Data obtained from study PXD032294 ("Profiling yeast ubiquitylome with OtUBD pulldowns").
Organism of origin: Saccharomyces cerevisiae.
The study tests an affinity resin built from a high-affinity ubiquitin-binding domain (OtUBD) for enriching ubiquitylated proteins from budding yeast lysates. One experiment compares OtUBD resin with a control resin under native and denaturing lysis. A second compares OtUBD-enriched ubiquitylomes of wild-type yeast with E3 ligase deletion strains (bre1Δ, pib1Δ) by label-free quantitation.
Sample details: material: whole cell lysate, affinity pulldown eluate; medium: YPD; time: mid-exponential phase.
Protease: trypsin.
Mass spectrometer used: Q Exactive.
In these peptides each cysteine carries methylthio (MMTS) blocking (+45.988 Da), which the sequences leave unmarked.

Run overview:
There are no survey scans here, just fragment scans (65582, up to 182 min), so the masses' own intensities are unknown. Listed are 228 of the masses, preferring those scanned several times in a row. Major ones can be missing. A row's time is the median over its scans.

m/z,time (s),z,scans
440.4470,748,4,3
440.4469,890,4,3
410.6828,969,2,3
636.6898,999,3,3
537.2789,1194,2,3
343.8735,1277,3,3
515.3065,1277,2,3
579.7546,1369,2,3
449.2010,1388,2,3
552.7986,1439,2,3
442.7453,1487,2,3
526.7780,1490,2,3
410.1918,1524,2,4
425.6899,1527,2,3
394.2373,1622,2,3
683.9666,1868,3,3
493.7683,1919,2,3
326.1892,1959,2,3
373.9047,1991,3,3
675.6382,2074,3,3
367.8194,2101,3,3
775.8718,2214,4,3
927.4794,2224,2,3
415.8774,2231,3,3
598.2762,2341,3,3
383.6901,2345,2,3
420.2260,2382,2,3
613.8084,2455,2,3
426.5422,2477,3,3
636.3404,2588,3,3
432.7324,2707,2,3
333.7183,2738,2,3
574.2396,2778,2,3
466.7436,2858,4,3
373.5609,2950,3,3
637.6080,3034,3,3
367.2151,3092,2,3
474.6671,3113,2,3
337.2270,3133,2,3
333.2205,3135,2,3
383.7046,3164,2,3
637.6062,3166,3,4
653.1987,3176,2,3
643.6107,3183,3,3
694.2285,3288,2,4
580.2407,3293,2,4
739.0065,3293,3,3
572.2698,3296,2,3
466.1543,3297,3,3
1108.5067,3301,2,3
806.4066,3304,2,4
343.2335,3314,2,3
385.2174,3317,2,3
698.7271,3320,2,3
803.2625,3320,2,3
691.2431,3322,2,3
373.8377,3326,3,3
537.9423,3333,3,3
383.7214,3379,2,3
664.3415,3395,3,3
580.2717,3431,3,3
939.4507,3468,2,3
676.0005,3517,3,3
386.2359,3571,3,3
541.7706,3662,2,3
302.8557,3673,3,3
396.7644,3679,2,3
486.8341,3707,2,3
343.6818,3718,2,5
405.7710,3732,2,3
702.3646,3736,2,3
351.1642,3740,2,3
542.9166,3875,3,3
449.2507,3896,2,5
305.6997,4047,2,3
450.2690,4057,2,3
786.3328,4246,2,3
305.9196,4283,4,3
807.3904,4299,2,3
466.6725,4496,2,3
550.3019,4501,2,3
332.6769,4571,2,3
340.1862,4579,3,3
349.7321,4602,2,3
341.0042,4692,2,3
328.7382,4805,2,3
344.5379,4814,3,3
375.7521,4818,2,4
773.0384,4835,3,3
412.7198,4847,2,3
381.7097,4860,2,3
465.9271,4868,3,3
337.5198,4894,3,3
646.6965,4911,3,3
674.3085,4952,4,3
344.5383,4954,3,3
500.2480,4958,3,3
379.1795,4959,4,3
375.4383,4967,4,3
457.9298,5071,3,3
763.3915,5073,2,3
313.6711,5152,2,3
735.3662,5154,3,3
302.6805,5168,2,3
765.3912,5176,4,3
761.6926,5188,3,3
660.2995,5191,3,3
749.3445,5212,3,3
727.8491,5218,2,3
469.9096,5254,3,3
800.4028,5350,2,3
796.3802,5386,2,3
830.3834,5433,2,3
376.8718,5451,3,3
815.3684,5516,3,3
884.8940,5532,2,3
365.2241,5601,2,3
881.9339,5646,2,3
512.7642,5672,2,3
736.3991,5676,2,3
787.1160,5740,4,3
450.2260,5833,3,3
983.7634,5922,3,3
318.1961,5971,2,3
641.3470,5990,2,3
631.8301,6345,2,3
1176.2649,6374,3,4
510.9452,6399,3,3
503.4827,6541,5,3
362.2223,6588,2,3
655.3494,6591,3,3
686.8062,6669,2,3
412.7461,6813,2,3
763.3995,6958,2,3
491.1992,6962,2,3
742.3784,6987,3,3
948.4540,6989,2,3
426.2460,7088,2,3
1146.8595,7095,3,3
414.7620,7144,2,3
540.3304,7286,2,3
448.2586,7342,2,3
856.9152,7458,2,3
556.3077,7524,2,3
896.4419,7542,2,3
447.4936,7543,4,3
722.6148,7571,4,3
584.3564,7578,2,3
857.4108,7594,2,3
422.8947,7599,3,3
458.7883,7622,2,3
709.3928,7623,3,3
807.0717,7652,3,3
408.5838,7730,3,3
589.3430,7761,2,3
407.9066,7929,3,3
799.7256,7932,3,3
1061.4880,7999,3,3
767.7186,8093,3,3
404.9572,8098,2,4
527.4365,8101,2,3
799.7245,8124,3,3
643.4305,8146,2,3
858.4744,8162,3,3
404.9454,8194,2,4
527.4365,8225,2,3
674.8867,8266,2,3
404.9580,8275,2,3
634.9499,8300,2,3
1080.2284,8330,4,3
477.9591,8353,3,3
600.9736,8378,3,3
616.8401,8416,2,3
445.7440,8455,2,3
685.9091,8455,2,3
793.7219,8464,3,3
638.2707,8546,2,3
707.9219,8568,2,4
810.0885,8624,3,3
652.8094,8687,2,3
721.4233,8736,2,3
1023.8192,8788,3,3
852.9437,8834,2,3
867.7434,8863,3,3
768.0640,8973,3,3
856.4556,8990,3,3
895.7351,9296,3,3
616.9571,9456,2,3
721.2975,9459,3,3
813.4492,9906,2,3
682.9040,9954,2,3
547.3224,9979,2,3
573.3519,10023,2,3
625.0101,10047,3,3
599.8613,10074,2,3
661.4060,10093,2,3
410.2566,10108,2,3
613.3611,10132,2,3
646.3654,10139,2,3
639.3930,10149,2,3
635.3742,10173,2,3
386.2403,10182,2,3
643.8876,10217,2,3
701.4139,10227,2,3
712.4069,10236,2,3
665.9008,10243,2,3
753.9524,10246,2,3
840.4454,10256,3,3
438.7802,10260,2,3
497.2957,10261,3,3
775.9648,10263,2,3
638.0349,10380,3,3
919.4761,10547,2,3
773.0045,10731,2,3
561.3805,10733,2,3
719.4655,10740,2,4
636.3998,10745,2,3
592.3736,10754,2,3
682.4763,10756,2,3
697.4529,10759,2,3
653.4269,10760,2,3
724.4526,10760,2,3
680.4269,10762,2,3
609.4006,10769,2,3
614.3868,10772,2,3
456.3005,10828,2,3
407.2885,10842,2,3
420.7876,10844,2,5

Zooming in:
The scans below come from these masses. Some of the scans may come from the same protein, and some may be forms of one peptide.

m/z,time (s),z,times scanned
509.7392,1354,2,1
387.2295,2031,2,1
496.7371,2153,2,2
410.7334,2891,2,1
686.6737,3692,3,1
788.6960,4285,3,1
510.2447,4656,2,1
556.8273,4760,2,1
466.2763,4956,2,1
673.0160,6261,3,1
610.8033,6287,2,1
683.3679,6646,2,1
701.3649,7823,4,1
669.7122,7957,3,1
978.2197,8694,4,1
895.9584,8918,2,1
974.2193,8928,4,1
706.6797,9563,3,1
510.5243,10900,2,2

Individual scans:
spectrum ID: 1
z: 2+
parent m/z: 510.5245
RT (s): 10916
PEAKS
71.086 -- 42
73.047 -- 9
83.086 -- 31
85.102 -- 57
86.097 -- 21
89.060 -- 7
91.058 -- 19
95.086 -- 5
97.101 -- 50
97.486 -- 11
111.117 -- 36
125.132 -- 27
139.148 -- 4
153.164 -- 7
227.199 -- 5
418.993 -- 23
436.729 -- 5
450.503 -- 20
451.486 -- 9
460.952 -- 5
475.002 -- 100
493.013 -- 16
Interpreted peaks: nothing assigned
Suggested sequence: unassigned

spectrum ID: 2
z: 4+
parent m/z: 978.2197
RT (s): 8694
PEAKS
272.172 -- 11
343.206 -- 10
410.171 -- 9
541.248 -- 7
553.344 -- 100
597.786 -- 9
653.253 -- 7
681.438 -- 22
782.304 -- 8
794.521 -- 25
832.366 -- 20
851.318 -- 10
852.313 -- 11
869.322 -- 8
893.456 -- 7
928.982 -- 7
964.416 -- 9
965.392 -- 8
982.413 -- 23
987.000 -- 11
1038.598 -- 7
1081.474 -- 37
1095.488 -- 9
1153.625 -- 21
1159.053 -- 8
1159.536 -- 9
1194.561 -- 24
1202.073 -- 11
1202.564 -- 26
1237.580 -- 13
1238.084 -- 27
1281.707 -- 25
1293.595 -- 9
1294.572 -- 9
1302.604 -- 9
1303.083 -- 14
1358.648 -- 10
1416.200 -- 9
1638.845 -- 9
Interpreted peaks: {"272.172": "y2", "343.206": "y3", "553.344": "y5", "681.438": "y6", "794.521": "y7", "1038.598": "y9", "1153.625": "y10", "1281.707": "y11", "1638.845": "y14", "893.456": "y15^2", "928.982": "y16^2", "1202.073": "y21^2", "1237.580": "y22^2", "1358.648": "y24^2", "410.171": "b3", "653.253": "b5", "782.304": "b6", "869.322": "b7", "982.413": "b8", "1081.474": "b9", "1194.561": "b10", "1293.595": "y23-NH3^2", "851.318": "b7-H2O", "852.313": "b7-NH3", "964.416": "b8-H2O", "965.392": "b8-NH3", "1202.564": "y21^2 iso1", "1238.084": "y22^2 iso1"}
Suggested sequence: M(+15.99)VYNEESIVLLEASNDDDAFLEDKDEDIKPIAPR (confidence 0.99)
From: Importin subunit beta-2 (KAP104, P38217)

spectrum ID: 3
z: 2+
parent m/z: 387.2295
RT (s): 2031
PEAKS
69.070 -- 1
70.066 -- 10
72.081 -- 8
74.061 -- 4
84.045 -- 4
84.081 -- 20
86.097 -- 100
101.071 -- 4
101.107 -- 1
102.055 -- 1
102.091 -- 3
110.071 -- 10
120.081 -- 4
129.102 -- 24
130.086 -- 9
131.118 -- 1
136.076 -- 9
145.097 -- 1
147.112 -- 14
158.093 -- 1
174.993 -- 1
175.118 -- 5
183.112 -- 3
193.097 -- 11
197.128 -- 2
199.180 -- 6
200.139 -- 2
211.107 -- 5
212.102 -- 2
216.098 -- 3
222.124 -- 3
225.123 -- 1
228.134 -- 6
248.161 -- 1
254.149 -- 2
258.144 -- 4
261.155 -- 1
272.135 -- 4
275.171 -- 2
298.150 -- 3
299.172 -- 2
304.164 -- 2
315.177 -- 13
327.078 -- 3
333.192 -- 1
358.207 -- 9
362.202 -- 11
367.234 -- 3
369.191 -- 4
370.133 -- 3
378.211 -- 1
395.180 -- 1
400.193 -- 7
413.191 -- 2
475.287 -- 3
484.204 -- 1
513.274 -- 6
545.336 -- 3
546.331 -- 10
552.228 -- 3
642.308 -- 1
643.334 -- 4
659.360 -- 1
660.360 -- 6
Interpreted peaks: {"147.112": "y1", "275.171": "y2", "362.202": "y3", "475.287": "y4", "660.360": "y6", "228.134": "b2", "299.172": "b3", "129.102": "y1-H2O", "130.086": "y1-NH3", "258.144": "y2-NH3", "643.334": "y6-NH3", "211.107": "b2-NH3", "200.139": "a2", "216.098": "internal SQ", "84.045": "immonium Q-NH3", "84.081": "immonium K-NH3", "86.097": "immonium L/I", "101.071": "immonium Q", "101.107": "immonium K"}
Suggested sequence: LNALSQK (confidence 0.99)
From: THO complex subunit 2 (THO2, P53552)

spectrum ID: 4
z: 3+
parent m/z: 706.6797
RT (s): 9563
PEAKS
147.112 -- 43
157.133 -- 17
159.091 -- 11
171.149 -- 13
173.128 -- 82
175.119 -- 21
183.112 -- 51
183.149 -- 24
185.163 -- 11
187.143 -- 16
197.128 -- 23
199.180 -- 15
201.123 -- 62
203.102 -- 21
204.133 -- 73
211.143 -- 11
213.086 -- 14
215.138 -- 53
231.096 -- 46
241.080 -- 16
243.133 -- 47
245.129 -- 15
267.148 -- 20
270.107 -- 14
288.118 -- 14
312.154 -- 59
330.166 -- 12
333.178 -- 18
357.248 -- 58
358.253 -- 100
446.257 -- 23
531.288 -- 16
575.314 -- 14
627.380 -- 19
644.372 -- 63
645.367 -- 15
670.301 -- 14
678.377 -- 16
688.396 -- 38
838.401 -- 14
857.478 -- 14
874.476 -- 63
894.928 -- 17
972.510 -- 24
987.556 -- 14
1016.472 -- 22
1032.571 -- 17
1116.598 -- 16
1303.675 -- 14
Interpreted peaks: {"147.112": "y1", "204.133": "y2", "333.178": "y3", "446.257": "y4", "688.396": "y6", "874.476": "y7", "987.556": "y8", "1116.598": "y9", "838.401": "y14^2", "894.928": "y15^2", "201.123": "b2", "330.166": "b3", "183.112": "b2-H2O", "312.154": "b3-H2O", "173.128": "a2", "203.102": "internal TE-CO", "213.086": "internal TE-H2O", "215.138": "internal EL-CO", "231.096": "internal TE", "243.133": "internal EL", "159.091": "immonium W"}
Suggested sequence: VTELEEDADELWNKLEGK (confidence 0.99)
From: Ribosome biogenesis protein NSA1 (NSA1, P53136)

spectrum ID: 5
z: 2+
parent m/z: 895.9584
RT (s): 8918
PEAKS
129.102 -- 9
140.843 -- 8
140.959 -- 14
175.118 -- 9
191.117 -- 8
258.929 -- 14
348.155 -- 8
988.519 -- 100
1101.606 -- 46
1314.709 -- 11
Interpreted peaks: {"175.118": "y1", "988.519": "y8", "1101.606": "y9", "1314.709": "y11", "348.155": "b3", "191.117": "a2"}
Suggested sequence: AFEENVLPFVELNNR (confidence 0.90)
From: THO complex subunit 2 (THO2, P53552)

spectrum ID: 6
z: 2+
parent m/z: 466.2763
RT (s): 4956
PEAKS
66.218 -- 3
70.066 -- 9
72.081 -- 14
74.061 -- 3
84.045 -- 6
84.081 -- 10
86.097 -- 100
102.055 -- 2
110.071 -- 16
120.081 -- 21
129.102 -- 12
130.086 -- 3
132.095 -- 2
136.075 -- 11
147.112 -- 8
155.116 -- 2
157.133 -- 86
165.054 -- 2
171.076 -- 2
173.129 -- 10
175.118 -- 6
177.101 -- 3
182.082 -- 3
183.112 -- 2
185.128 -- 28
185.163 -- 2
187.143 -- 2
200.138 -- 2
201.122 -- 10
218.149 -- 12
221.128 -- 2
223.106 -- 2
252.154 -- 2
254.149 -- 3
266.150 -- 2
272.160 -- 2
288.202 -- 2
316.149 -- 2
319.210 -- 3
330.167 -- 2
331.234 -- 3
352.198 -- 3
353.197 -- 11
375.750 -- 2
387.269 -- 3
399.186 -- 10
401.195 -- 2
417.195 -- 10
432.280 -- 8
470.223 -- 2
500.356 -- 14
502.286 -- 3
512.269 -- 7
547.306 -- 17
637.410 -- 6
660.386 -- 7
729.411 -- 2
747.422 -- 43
Interpreted peaks: {"147.112": "y1", "218.149": "y2", "331.234": "y3", "432.280": "y4", "547.306": "y5", "660.386": "y6", "747.422": "y7", "185.128": "b2", "272.160": "b3", "129.102": "y1-H2O", "130.086": "y1-NH3", "200.138": "y2-H2O", "201.122": "y2-NH3", "729.411": "y7-H2O", "254.149": "b3-H2O", "157.133": "a2", "316.149": "internal SID", "330.167": "internal IDT", "417.195": "internal SIDT", "74.061": "immonium T", "84.081": "immonium K-NH3", "86.097": "immonium L/I"}
Suggested sequence: ALSIDTIAK (confidence 0.99)
From: THO complex subunit 2 (THO2, P53552)

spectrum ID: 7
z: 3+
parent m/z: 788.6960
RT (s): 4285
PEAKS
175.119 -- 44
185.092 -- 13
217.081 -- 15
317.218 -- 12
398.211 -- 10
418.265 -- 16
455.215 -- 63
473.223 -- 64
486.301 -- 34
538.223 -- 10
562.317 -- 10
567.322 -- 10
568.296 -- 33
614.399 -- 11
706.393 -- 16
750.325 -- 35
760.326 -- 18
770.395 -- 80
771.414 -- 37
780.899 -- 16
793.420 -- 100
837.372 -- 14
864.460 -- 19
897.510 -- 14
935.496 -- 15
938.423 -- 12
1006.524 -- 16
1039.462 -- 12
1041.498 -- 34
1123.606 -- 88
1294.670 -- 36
Interpreted peaks: {"175.119": "y1", "567.322": "y4", "793.420": "y6", "864.460": "y7", "935.496": "y8", "1006.524": "y9", "568.296": "y10^2"}
Suggested sequence: EPYPDTTSSYSEAAAPEYTKR with an M+1 precursor (confidence 0.90)
From: THO complex subunit 2 (THO2, P53552)

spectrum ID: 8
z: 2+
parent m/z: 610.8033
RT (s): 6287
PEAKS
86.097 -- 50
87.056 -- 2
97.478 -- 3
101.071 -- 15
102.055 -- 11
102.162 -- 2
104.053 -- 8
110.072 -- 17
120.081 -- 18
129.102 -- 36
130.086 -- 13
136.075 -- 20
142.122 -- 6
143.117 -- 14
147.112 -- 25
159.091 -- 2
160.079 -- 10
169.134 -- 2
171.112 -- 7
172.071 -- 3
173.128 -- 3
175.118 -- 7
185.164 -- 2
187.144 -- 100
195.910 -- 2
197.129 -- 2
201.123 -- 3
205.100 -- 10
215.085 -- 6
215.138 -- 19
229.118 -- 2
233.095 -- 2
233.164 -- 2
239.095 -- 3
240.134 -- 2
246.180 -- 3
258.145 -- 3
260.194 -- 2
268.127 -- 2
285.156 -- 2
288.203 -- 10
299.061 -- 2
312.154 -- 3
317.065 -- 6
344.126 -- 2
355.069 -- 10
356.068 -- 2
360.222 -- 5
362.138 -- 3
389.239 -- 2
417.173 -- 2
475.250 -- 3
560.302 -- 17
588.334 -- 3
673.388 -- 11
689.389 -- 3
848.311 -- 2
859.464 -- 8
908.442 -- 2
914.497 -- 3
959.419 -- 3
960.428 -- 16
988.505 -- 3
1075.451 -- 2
Interpreted peaks: {"147.112": "y1", "389.239": "y3", "560.302": "y5", "673.388": "y6", "859.464": "y7", "988.505": "y8", "233.095": "b2", "362.138": "b3", "129.102": "y1-H2O", "130.086": "y1-NH3", "258.145": "y2-H2O", "215.085": "b2-H2O", "344.126": "b3-H2O", "205.100": "a2", "285.156": "internal IGN", "417.173": "internal TEW", "86.097": "immonium L/I", "87.056": "immonium N", "102.055": "immonium E", "104.053": "immonium M", "159.091": "immonium W"}
Suggested sequence: MTEWIGNLEK (confidence 0.99)
From: Exocyst complex component SEC6 (SEC6, P32844)

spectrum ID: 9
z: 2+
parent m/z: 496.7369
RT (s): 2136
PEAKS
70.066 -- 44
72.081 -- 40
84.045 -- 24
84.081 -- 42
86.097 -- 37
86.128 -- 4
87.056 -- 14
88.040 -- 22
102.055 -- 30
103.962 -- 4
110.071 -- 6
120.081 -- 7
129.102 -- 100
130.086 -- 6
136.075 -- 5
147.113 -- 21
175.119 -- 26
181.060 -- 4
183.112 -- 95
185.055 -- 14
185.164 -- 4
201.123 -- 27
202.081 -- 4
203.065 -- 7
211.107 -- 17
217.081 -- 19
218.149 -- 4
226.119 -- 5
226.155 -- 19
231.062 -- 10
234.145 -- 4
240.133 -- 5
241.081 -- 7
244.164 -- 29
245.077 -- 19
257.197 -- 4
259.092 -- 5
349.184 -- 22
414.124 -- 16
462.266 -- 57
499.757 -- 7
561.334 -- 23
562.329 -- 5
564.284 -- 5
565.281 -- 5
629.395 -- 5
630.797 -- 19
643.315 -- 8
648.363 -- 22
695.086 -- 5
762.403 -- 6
Interpreted peaks: {"175.119": "y1", "349.184": "y3", "462.266": "y4", "561.334": "y5", "648.363": "y6", "762.403": "y7", "231.062": "b2", "414.124": "b4-H2O", "88.040": "a1", "203.065": "a2", "72.081": "immonium V", "86.097": "immonium L/I", "87.056": "immonium N"}
Suggested sequence: DDNSVISSR (confidence 0.99)
From: THO complex subunit 2 (THO2, P53552)

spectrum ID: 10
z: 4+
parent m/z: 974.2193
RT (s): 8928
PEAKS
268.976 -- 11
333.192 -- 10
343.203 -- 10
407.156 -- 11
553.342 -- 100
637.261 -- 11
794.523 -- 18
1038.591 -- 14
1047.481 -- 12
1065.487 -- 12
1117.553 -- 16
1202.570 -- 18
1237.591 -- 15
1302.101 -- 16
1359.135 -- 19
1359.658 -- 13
Against scan 2, the neutral mass is about 16.00 Da lighter. Shared peaks include scan 2's y3, y5, y7, y9 and y22^2. Shifted by that mass: scan 2's b5 to 637.261, b9 to 1065.487.
Interpreted peaks: {"343.203": "y3", "553.342": "y5", "794.523": "y7", "1038.591": "y9", "1237.591": "y22^2", "1302.101": "y23^2", "637.261": "b5", "1065.487": "b9", "1047.481": "b9-H2O", "407.156": "internal YNE"}
Suggested sequence: MVYNEESIVLLEASNDDDAFLEDKDEDIKPIAPR (confidence 0.60) or something unlisted (confidence 0.40)
From: Importin subunit beta-2 (KAP104, P38217), if the peptide is right

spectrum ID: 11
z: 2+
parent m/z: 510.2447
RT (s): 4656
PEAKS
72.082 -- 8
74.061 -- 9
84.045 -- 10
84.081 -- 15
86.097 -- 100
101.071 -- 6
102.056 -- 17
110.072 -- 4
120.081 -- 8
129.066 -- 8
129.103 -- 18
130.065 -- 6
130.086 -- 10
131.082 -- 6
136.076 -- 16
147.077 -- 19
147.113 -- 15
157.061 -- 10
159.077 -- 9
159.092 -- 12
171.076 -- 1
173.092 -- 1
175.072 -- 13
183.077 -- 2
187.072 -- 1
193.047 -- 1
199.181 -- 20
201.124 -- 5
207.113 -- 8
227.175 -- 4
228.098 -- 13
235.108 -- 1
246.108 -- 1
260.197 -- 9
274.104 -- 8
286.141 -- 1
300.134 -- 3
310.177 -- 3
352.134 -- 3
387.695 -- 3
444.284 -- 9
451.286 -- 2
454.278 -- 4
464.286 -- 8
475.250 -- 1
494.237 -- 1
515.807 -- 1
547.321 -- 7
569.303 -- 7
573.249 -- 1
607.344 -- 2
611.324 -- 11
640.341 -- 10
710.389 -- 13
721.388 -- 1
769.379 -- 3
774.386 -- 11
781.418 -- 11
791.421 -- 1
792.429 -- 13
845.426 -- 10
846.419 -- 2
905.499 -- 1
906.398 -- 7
Interpreted peaks: {"147.113": "y1", "260.197": "y2", "464.286": "y4", "611.324": "y5", "774.386": "y6", "387.695": "y6^2", "845.426": "y7", "175.072": "b2", "246.108": "b3", "129.103": "y1-H2O", "130.086": "y1-NH3", "547.321": "y5-CH4SO", "710.389": "y6-CH4SO", "157.061": "b2-H2O", "228.098": "b3-H2O", "147.077": "a2", "131.082": "internal SA-CO", "159.077": "internal SA", "207.113": "internal AY-CO", "235.108": "internal AY", "352.134": "internal M(+15.99)GF", "84.081": "immonium K-NH3", "86.097": "immonium L/I", "120.081": "immonium F", "136.076": "immonium Y"}
Suggested sequence: SSAYM(+15.99)GFLK (confidence 0.99)
From: Importin subunit beta-2 (KAP104, P38217)

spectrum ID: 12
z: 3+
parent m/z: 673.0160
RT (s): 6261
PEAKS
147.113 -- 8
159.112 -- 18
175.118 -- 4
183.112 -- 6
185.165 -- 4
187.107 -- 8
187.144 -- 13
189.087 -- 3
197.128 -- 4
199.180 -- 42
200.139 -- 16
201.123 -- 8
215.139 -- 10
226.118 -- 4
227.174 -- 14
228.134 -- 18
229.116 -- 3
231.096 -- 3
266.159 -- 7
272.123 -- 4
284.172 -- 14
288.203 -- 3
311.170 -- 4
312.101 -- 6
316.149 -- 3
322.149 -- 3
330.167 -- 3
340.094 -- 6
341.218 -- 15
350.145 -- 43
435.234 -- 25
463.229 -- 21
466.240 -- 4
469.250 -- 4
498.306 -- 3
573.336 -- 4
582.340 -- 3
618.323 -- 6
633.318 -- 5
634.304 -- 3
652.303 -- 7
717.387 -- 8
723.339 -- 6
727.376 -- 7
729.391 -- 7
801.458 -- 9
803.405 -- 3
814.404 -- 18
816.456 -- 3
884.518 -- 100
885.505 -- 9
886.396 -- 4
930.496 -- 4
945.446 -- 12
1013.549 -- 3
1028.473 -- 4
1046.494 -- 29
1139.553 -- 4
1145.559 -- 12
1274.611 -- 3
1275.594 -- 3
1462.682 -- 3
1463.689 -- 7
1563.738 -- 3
Interpreted peaks: {"147.113": "y1", "284.172": "y2", "498.306": "y4", "727.376": "y6", "814.404": "y7", "945.446": "y8", "1046.494": "y9", "1145.559": "y10", "1274.611": "y11", "1462.682": "y13", "1563.738": "y14", "227.174": "b2", "341.218": "b3", "266.159": "y2-H2O", "1028.473": "y9-H2O", "723.339": "y13-NH3^2", "199.180": "a2", "330.167": "internal TEV"}
Suggested sequence: IINLTSTEVTMSNDTIHK (confidence 0.99)
From: Importin subunit beta-2 (KAP104, P38217)

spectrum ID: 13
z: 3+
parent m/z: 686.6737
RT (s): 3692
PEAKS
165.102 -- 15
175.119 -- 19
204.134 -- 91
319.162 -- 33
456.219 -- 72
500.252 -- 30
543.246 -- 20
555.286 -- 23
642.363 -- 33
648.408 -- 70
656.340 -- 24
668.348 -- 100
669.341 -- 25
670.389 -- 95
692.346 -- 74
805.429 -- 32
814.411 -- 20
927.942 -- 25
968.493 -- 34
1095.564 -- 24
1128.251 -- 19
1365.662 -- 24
Interpreted peaks: {"204.134": "y2", "319.162": "y3", "456.219": "y4", "555.286": "y5", "692.346": "y6", "805.429": "y7", "968.493": "y8", "543.246": "b5", "656.340": "b6", "814.411": "b8", "1365.662": "b13"}
Suggested sequence: VGRDDITGSSTYIHVHDGK with an M+1 precursor (confidence 0.99)
From: Ribosome biogenesis protein NSA1 (NSA1, P53136)

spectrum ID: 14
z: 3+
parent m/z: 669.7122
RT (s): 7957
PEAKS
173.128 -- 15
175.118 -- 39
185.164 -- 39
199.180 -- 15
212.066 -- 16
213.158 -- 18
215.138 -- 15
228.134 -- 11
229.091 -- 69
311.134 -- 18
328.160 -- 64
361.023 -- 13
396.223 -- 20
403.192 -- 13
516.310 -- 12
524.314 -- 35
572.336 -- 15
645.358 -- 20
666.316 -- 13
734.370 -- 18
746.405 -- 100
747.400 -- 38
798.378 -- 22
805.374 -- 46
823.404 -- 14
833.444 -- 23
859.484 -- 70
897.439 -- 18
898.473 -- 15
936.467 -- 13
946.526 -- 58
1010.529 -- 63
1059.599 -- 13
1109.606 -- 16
Interpreted peaks: {"175.118": "y1", "516.310": "y4", "645.358": "y5", "746.405": "y6", "859.484": "y7", "1059.599": "y9", "213.158": "b2", "185.164": "a2"}
Suggested sequence: VIPPASPSQASILTEEVIR (confidence 0.90)
From: THO complex subunit 2 (THO2, P53552)

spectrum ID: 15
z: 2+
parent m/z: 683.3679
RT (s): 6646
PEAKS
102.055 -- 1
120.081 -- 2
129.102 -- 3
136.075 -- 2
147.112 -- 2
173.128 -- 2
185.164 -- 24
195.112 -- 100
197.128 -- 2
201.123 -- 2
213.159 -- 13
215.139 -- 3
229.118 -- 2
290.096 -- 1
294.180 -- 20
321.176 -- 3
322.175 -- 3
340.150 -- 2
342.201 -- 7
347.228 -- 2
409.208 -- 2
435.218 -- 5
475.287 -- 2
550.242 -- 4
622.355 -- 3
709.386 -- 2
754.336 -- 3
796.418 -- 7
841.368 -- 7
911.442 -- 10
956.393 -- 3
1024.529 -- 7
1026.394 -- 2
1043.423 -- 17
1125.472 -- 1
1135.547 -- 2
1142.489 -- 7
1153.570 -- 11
Interpreted peaks: {"147.112": "y1", "347.228": "y3", "475.287": "y4", "622.355": "y5", "709.386": "y6", "796.418": "y7", "911.442": "y8", "1024.529": "y9", "1153.570": "y10", "213.159": "b2", "342.201": "b3", "129.102": "y1-H2O", "185.164": "a2", "290.096": "internal DSS", "102.055": "immonium E", "120.081": "immonium F"}
Suggested sequence: LVEIDSSFQSLK (confidence 0.99)
From: Ribosome biogenesis protein NSA1 (NSA1, P53136)

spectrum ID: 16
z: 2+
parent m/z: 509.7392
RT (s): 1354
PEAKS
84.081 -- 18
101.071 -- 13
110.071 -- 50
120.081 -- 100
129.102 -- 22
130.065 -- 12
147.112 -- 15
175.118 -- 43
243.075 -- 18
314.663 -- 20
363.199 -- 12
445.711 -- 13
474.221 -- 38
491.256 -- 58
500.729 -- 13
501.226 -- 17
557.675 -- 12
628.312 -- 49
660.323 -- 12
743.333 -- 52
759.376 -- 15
Interpreted peaks: {"175.118": "y1", "363.199": "y3", "491.256": "y4", "628.312": "y5", "314.663": "y5^2", "743.333": "y6", "445.711": "y7^2", "474.221": "y8^2", "101.071": "a2", "500.729": "p-H2O^2", "501.226": "p-NH3^2", "110.071": "immonium H", "120.081": "immonium F"}
Suggested sequence: AGFDHQTSR (confidence 0.99)
From: Chromatin structure-remodeling complex protein RSC30 (RSC30, P38781)

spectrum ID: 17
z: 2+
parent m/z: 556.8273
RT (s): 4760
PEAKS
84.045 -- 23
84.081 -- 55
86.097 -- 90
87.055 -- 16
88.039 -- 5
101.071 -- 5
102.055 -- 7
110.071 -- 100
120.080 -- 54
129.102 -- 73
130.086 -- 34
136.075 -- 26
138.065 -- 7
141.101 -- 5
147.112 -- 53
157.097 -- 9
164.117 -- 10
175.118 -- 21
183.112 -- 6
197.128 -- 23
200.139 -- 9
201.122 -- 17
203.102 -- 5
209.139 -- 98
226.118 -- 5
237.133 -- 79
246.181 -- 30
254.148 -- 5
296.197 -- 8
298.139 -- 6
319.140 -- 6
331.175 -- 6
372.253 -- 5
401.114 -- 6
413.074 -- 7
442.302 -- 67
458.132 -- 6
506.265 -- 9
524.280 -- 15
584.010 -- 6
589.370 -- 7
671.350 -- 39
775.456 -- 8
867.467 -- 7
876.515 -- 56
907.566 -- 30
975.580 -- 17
Interpreted peaks: {"147.112": "y1", "246.181": "y2", "442.302": "y4", "589.370": "y5", "775.456": "y7", "876.515": "y8", "975.580": "y9", "237.133": "b2", "524.280": "b5", "671.350": "b6", "867.467": "b8", "129.102": "y1-H2O", "130.086": "y1-NH3", "506.265": "b5-H2O", "209.139": "a2", "183.112": "internal VT-H2O", "197.128": "internal PV", "201.122": "internal VT", "296.197": "internal PVV", "84.081": "immonium K-NH3", "110.071": "immonium H", "120.080": "immonium F"}
Suggested sequence: HVTSVFPVVK (confidence 0.99)
From: THO complex subunit 2 (THO2, P53552)

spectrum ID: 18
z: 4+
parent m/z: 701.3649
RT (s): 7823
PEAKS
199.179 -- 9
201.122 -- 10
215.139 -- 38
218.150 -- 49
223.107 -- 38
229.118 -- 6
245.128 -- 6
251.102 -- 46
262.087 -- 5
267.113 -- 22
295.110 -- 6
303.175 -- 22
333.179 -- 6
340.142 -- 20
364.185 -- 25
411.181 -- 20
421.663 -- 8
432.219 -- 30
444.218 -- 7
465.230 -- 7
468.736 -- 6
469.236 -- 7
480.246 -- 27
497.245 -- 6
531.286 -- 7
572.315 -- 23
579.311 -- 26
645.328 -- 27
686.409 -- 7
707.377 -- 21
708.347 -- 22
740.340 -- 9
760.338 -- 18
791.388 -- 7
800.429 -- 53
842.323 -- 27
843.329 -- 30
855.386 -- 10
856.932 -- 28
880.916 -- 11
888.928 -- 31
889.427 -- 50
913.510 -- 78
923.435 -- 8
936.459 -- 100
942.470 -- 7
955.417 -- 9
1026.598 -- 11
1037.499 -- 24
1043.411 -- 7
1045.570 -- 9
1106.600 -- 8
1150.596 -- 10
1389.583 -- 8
Interpreted peaks: {"218.150": "y2", "333.179": "y3", "480.246": "y4", "579.311": "y5", "708.347": "y6", "855.386": "y7", "888.928": "y15^2", "572.315": "b5", "800.429": "b7", "913.510": "b8", "1026.598": "b9", "201.122": "y2-NH3", "791.388": "y7-CH4SO", "856.932": "y15-CH4SO^2", "936.459": "y16-H2O^2", "229.118": "internal ID", "245.128": "internal PF", "497.245": "internal PNRE", "707.377": "internal PNREPL", "889.427": "y15^2 iso1"}
Suggested sequence: KPFAQIDLLPNREPLSQM(+15.99)EVFDAK (confidence 0.90)
From: Ribosome biogenesis protein NSA1 (NSA1, P53136)
Looks chimeric with: AMHAMANDLTIIQHETCLDNVEQR, 4+, precursor 700.57. Ions: y2 303.175, b3 340.142, b4 411.181, y3 432.219, y4 531.286, y5 645.328, b8 842.323, y11 1389.583

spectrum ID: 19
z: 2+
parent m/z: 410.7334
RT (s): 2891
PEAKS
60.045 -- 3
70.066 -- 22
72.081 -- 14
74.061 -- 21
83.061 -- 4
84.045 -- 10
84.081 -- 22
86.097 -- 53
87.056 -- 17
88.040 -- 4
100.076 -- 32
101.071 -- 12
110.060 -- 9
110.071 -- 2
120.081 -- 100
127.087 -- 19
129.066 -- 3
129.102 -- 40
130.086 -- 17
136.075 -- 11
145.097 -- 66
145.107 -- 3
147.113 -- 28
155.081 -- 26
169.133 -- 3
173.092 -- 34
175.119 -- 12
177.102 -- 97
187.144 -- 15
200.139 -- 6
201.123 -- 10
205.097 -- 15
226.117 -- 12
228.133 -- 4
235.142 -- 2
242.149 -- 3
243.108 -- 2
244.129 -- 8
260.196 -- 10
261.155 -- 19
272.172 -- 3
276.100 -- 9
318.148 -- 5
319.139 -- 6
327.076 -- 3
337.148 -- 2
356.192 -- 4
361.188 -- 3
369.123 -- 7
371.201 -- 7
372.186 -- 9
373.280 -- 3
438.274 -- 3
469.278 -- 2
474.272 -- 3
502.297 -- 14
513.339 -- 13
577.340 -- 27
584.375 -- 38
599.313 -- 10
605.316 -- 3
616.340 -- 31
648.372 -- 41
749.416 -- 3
Interpreted peaks: {"147.113": "y1", "260.196": "y2", "373.280": "y3", "577.340": "y5", "648.372": "y6", "749.416": "y7", "173.092": "b2", "244.129": "b3", "129.102": "y1-H2O", "130.086": "y1-NH3", "513.339": "y5-CH4SO", "584.375": "y6-CH4SO", "155.081": "b2-H2O", "226.117": "b3-H2O", "145.097": "a2", "276.100": "internal AGM(+15.99)", "318.148": "internal GM(+15.99)L", "74.061": "immonium T", "84.081": "immonium K-NH3", "86.097": "immonium L/I"}
Suggested sequence: ATAGM(+15.99)LLK (confidence 0.99)
From: Importin subunit beta-2 (KAP104, P38217)

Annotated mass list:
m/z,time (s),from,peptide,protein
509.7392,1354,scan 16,AGFDHQTSR,RSC30
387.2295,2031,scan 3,LNALSQK,THO2
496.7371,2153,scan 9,DDNSVISSR,THO2
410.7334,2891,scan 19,ATAGM(+15.99)LLK,KAP104
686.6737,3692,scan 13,VGRDDITGSSTYIHVHDGK with an M+1 precursor,NSA1
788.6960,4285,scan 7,EPYPDTTSSYSEAAAPEYTKR with an M+1 precursor,THO2
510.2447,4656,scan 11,SSAYM(+15.99)GFLK,KAP104
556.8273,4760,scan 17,HVTSVFPVVK,THO2
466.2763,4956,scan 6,ALSIDTIAK,THO2
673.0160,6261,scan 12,IINLTSTEVTMSNDTIHK,KAP104
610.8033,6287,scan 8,MTEWIGNLEK,SEC6
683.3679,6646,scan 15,LVEIDSSFQSLK,NSA1
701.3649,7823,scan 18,KPFAQIDLLPNREPLSQM(+15.99)EVFDAK,NSA1
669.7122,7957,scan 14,VIPPASPSQASILTEEVIR,THO2
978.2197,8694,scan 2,M(+15.99)VYNEESIVLLEASNDDDAFLEDKDEDIKPIAPR,KAP104
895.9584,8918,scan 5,AFEENVLPFVELNNR,THO2
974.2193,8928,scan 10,MVYNEESIVLLEASNDDDAFLEDKDEDIKPIAPR (uncertain),"KAP104, if the peptide is right"
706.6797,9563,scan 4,VTELEEDADELWNKLEGK,NSA1
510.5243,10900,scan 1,unknown,-

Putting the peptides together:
- Scans 2, 11, 12 and 19: 4 peptides of Importin subunit beta-2 (KAP104, P38217). These scans cover residues 77-84, 330-363 and 845-871 of its 918 residues. Scan 10 may belong here too.
- Scans 3, 5, 6, 7, 9, 14 and 17: 7 peptides of THO complex subunit 2 (THO2, P53552). These scans cover residues 10-35, 645-653, 812-820, 881-895, 1150-1159 and 1384-1404 of its 1597 residues.
- Scans 4, 13, 15 and 18: 4 peptides of Ribosome biogenesis protein NSA1 (NSA1, P53136). These scans cover residues 216-227, 289-312, 355-373 and 434-451 of its 463 residues.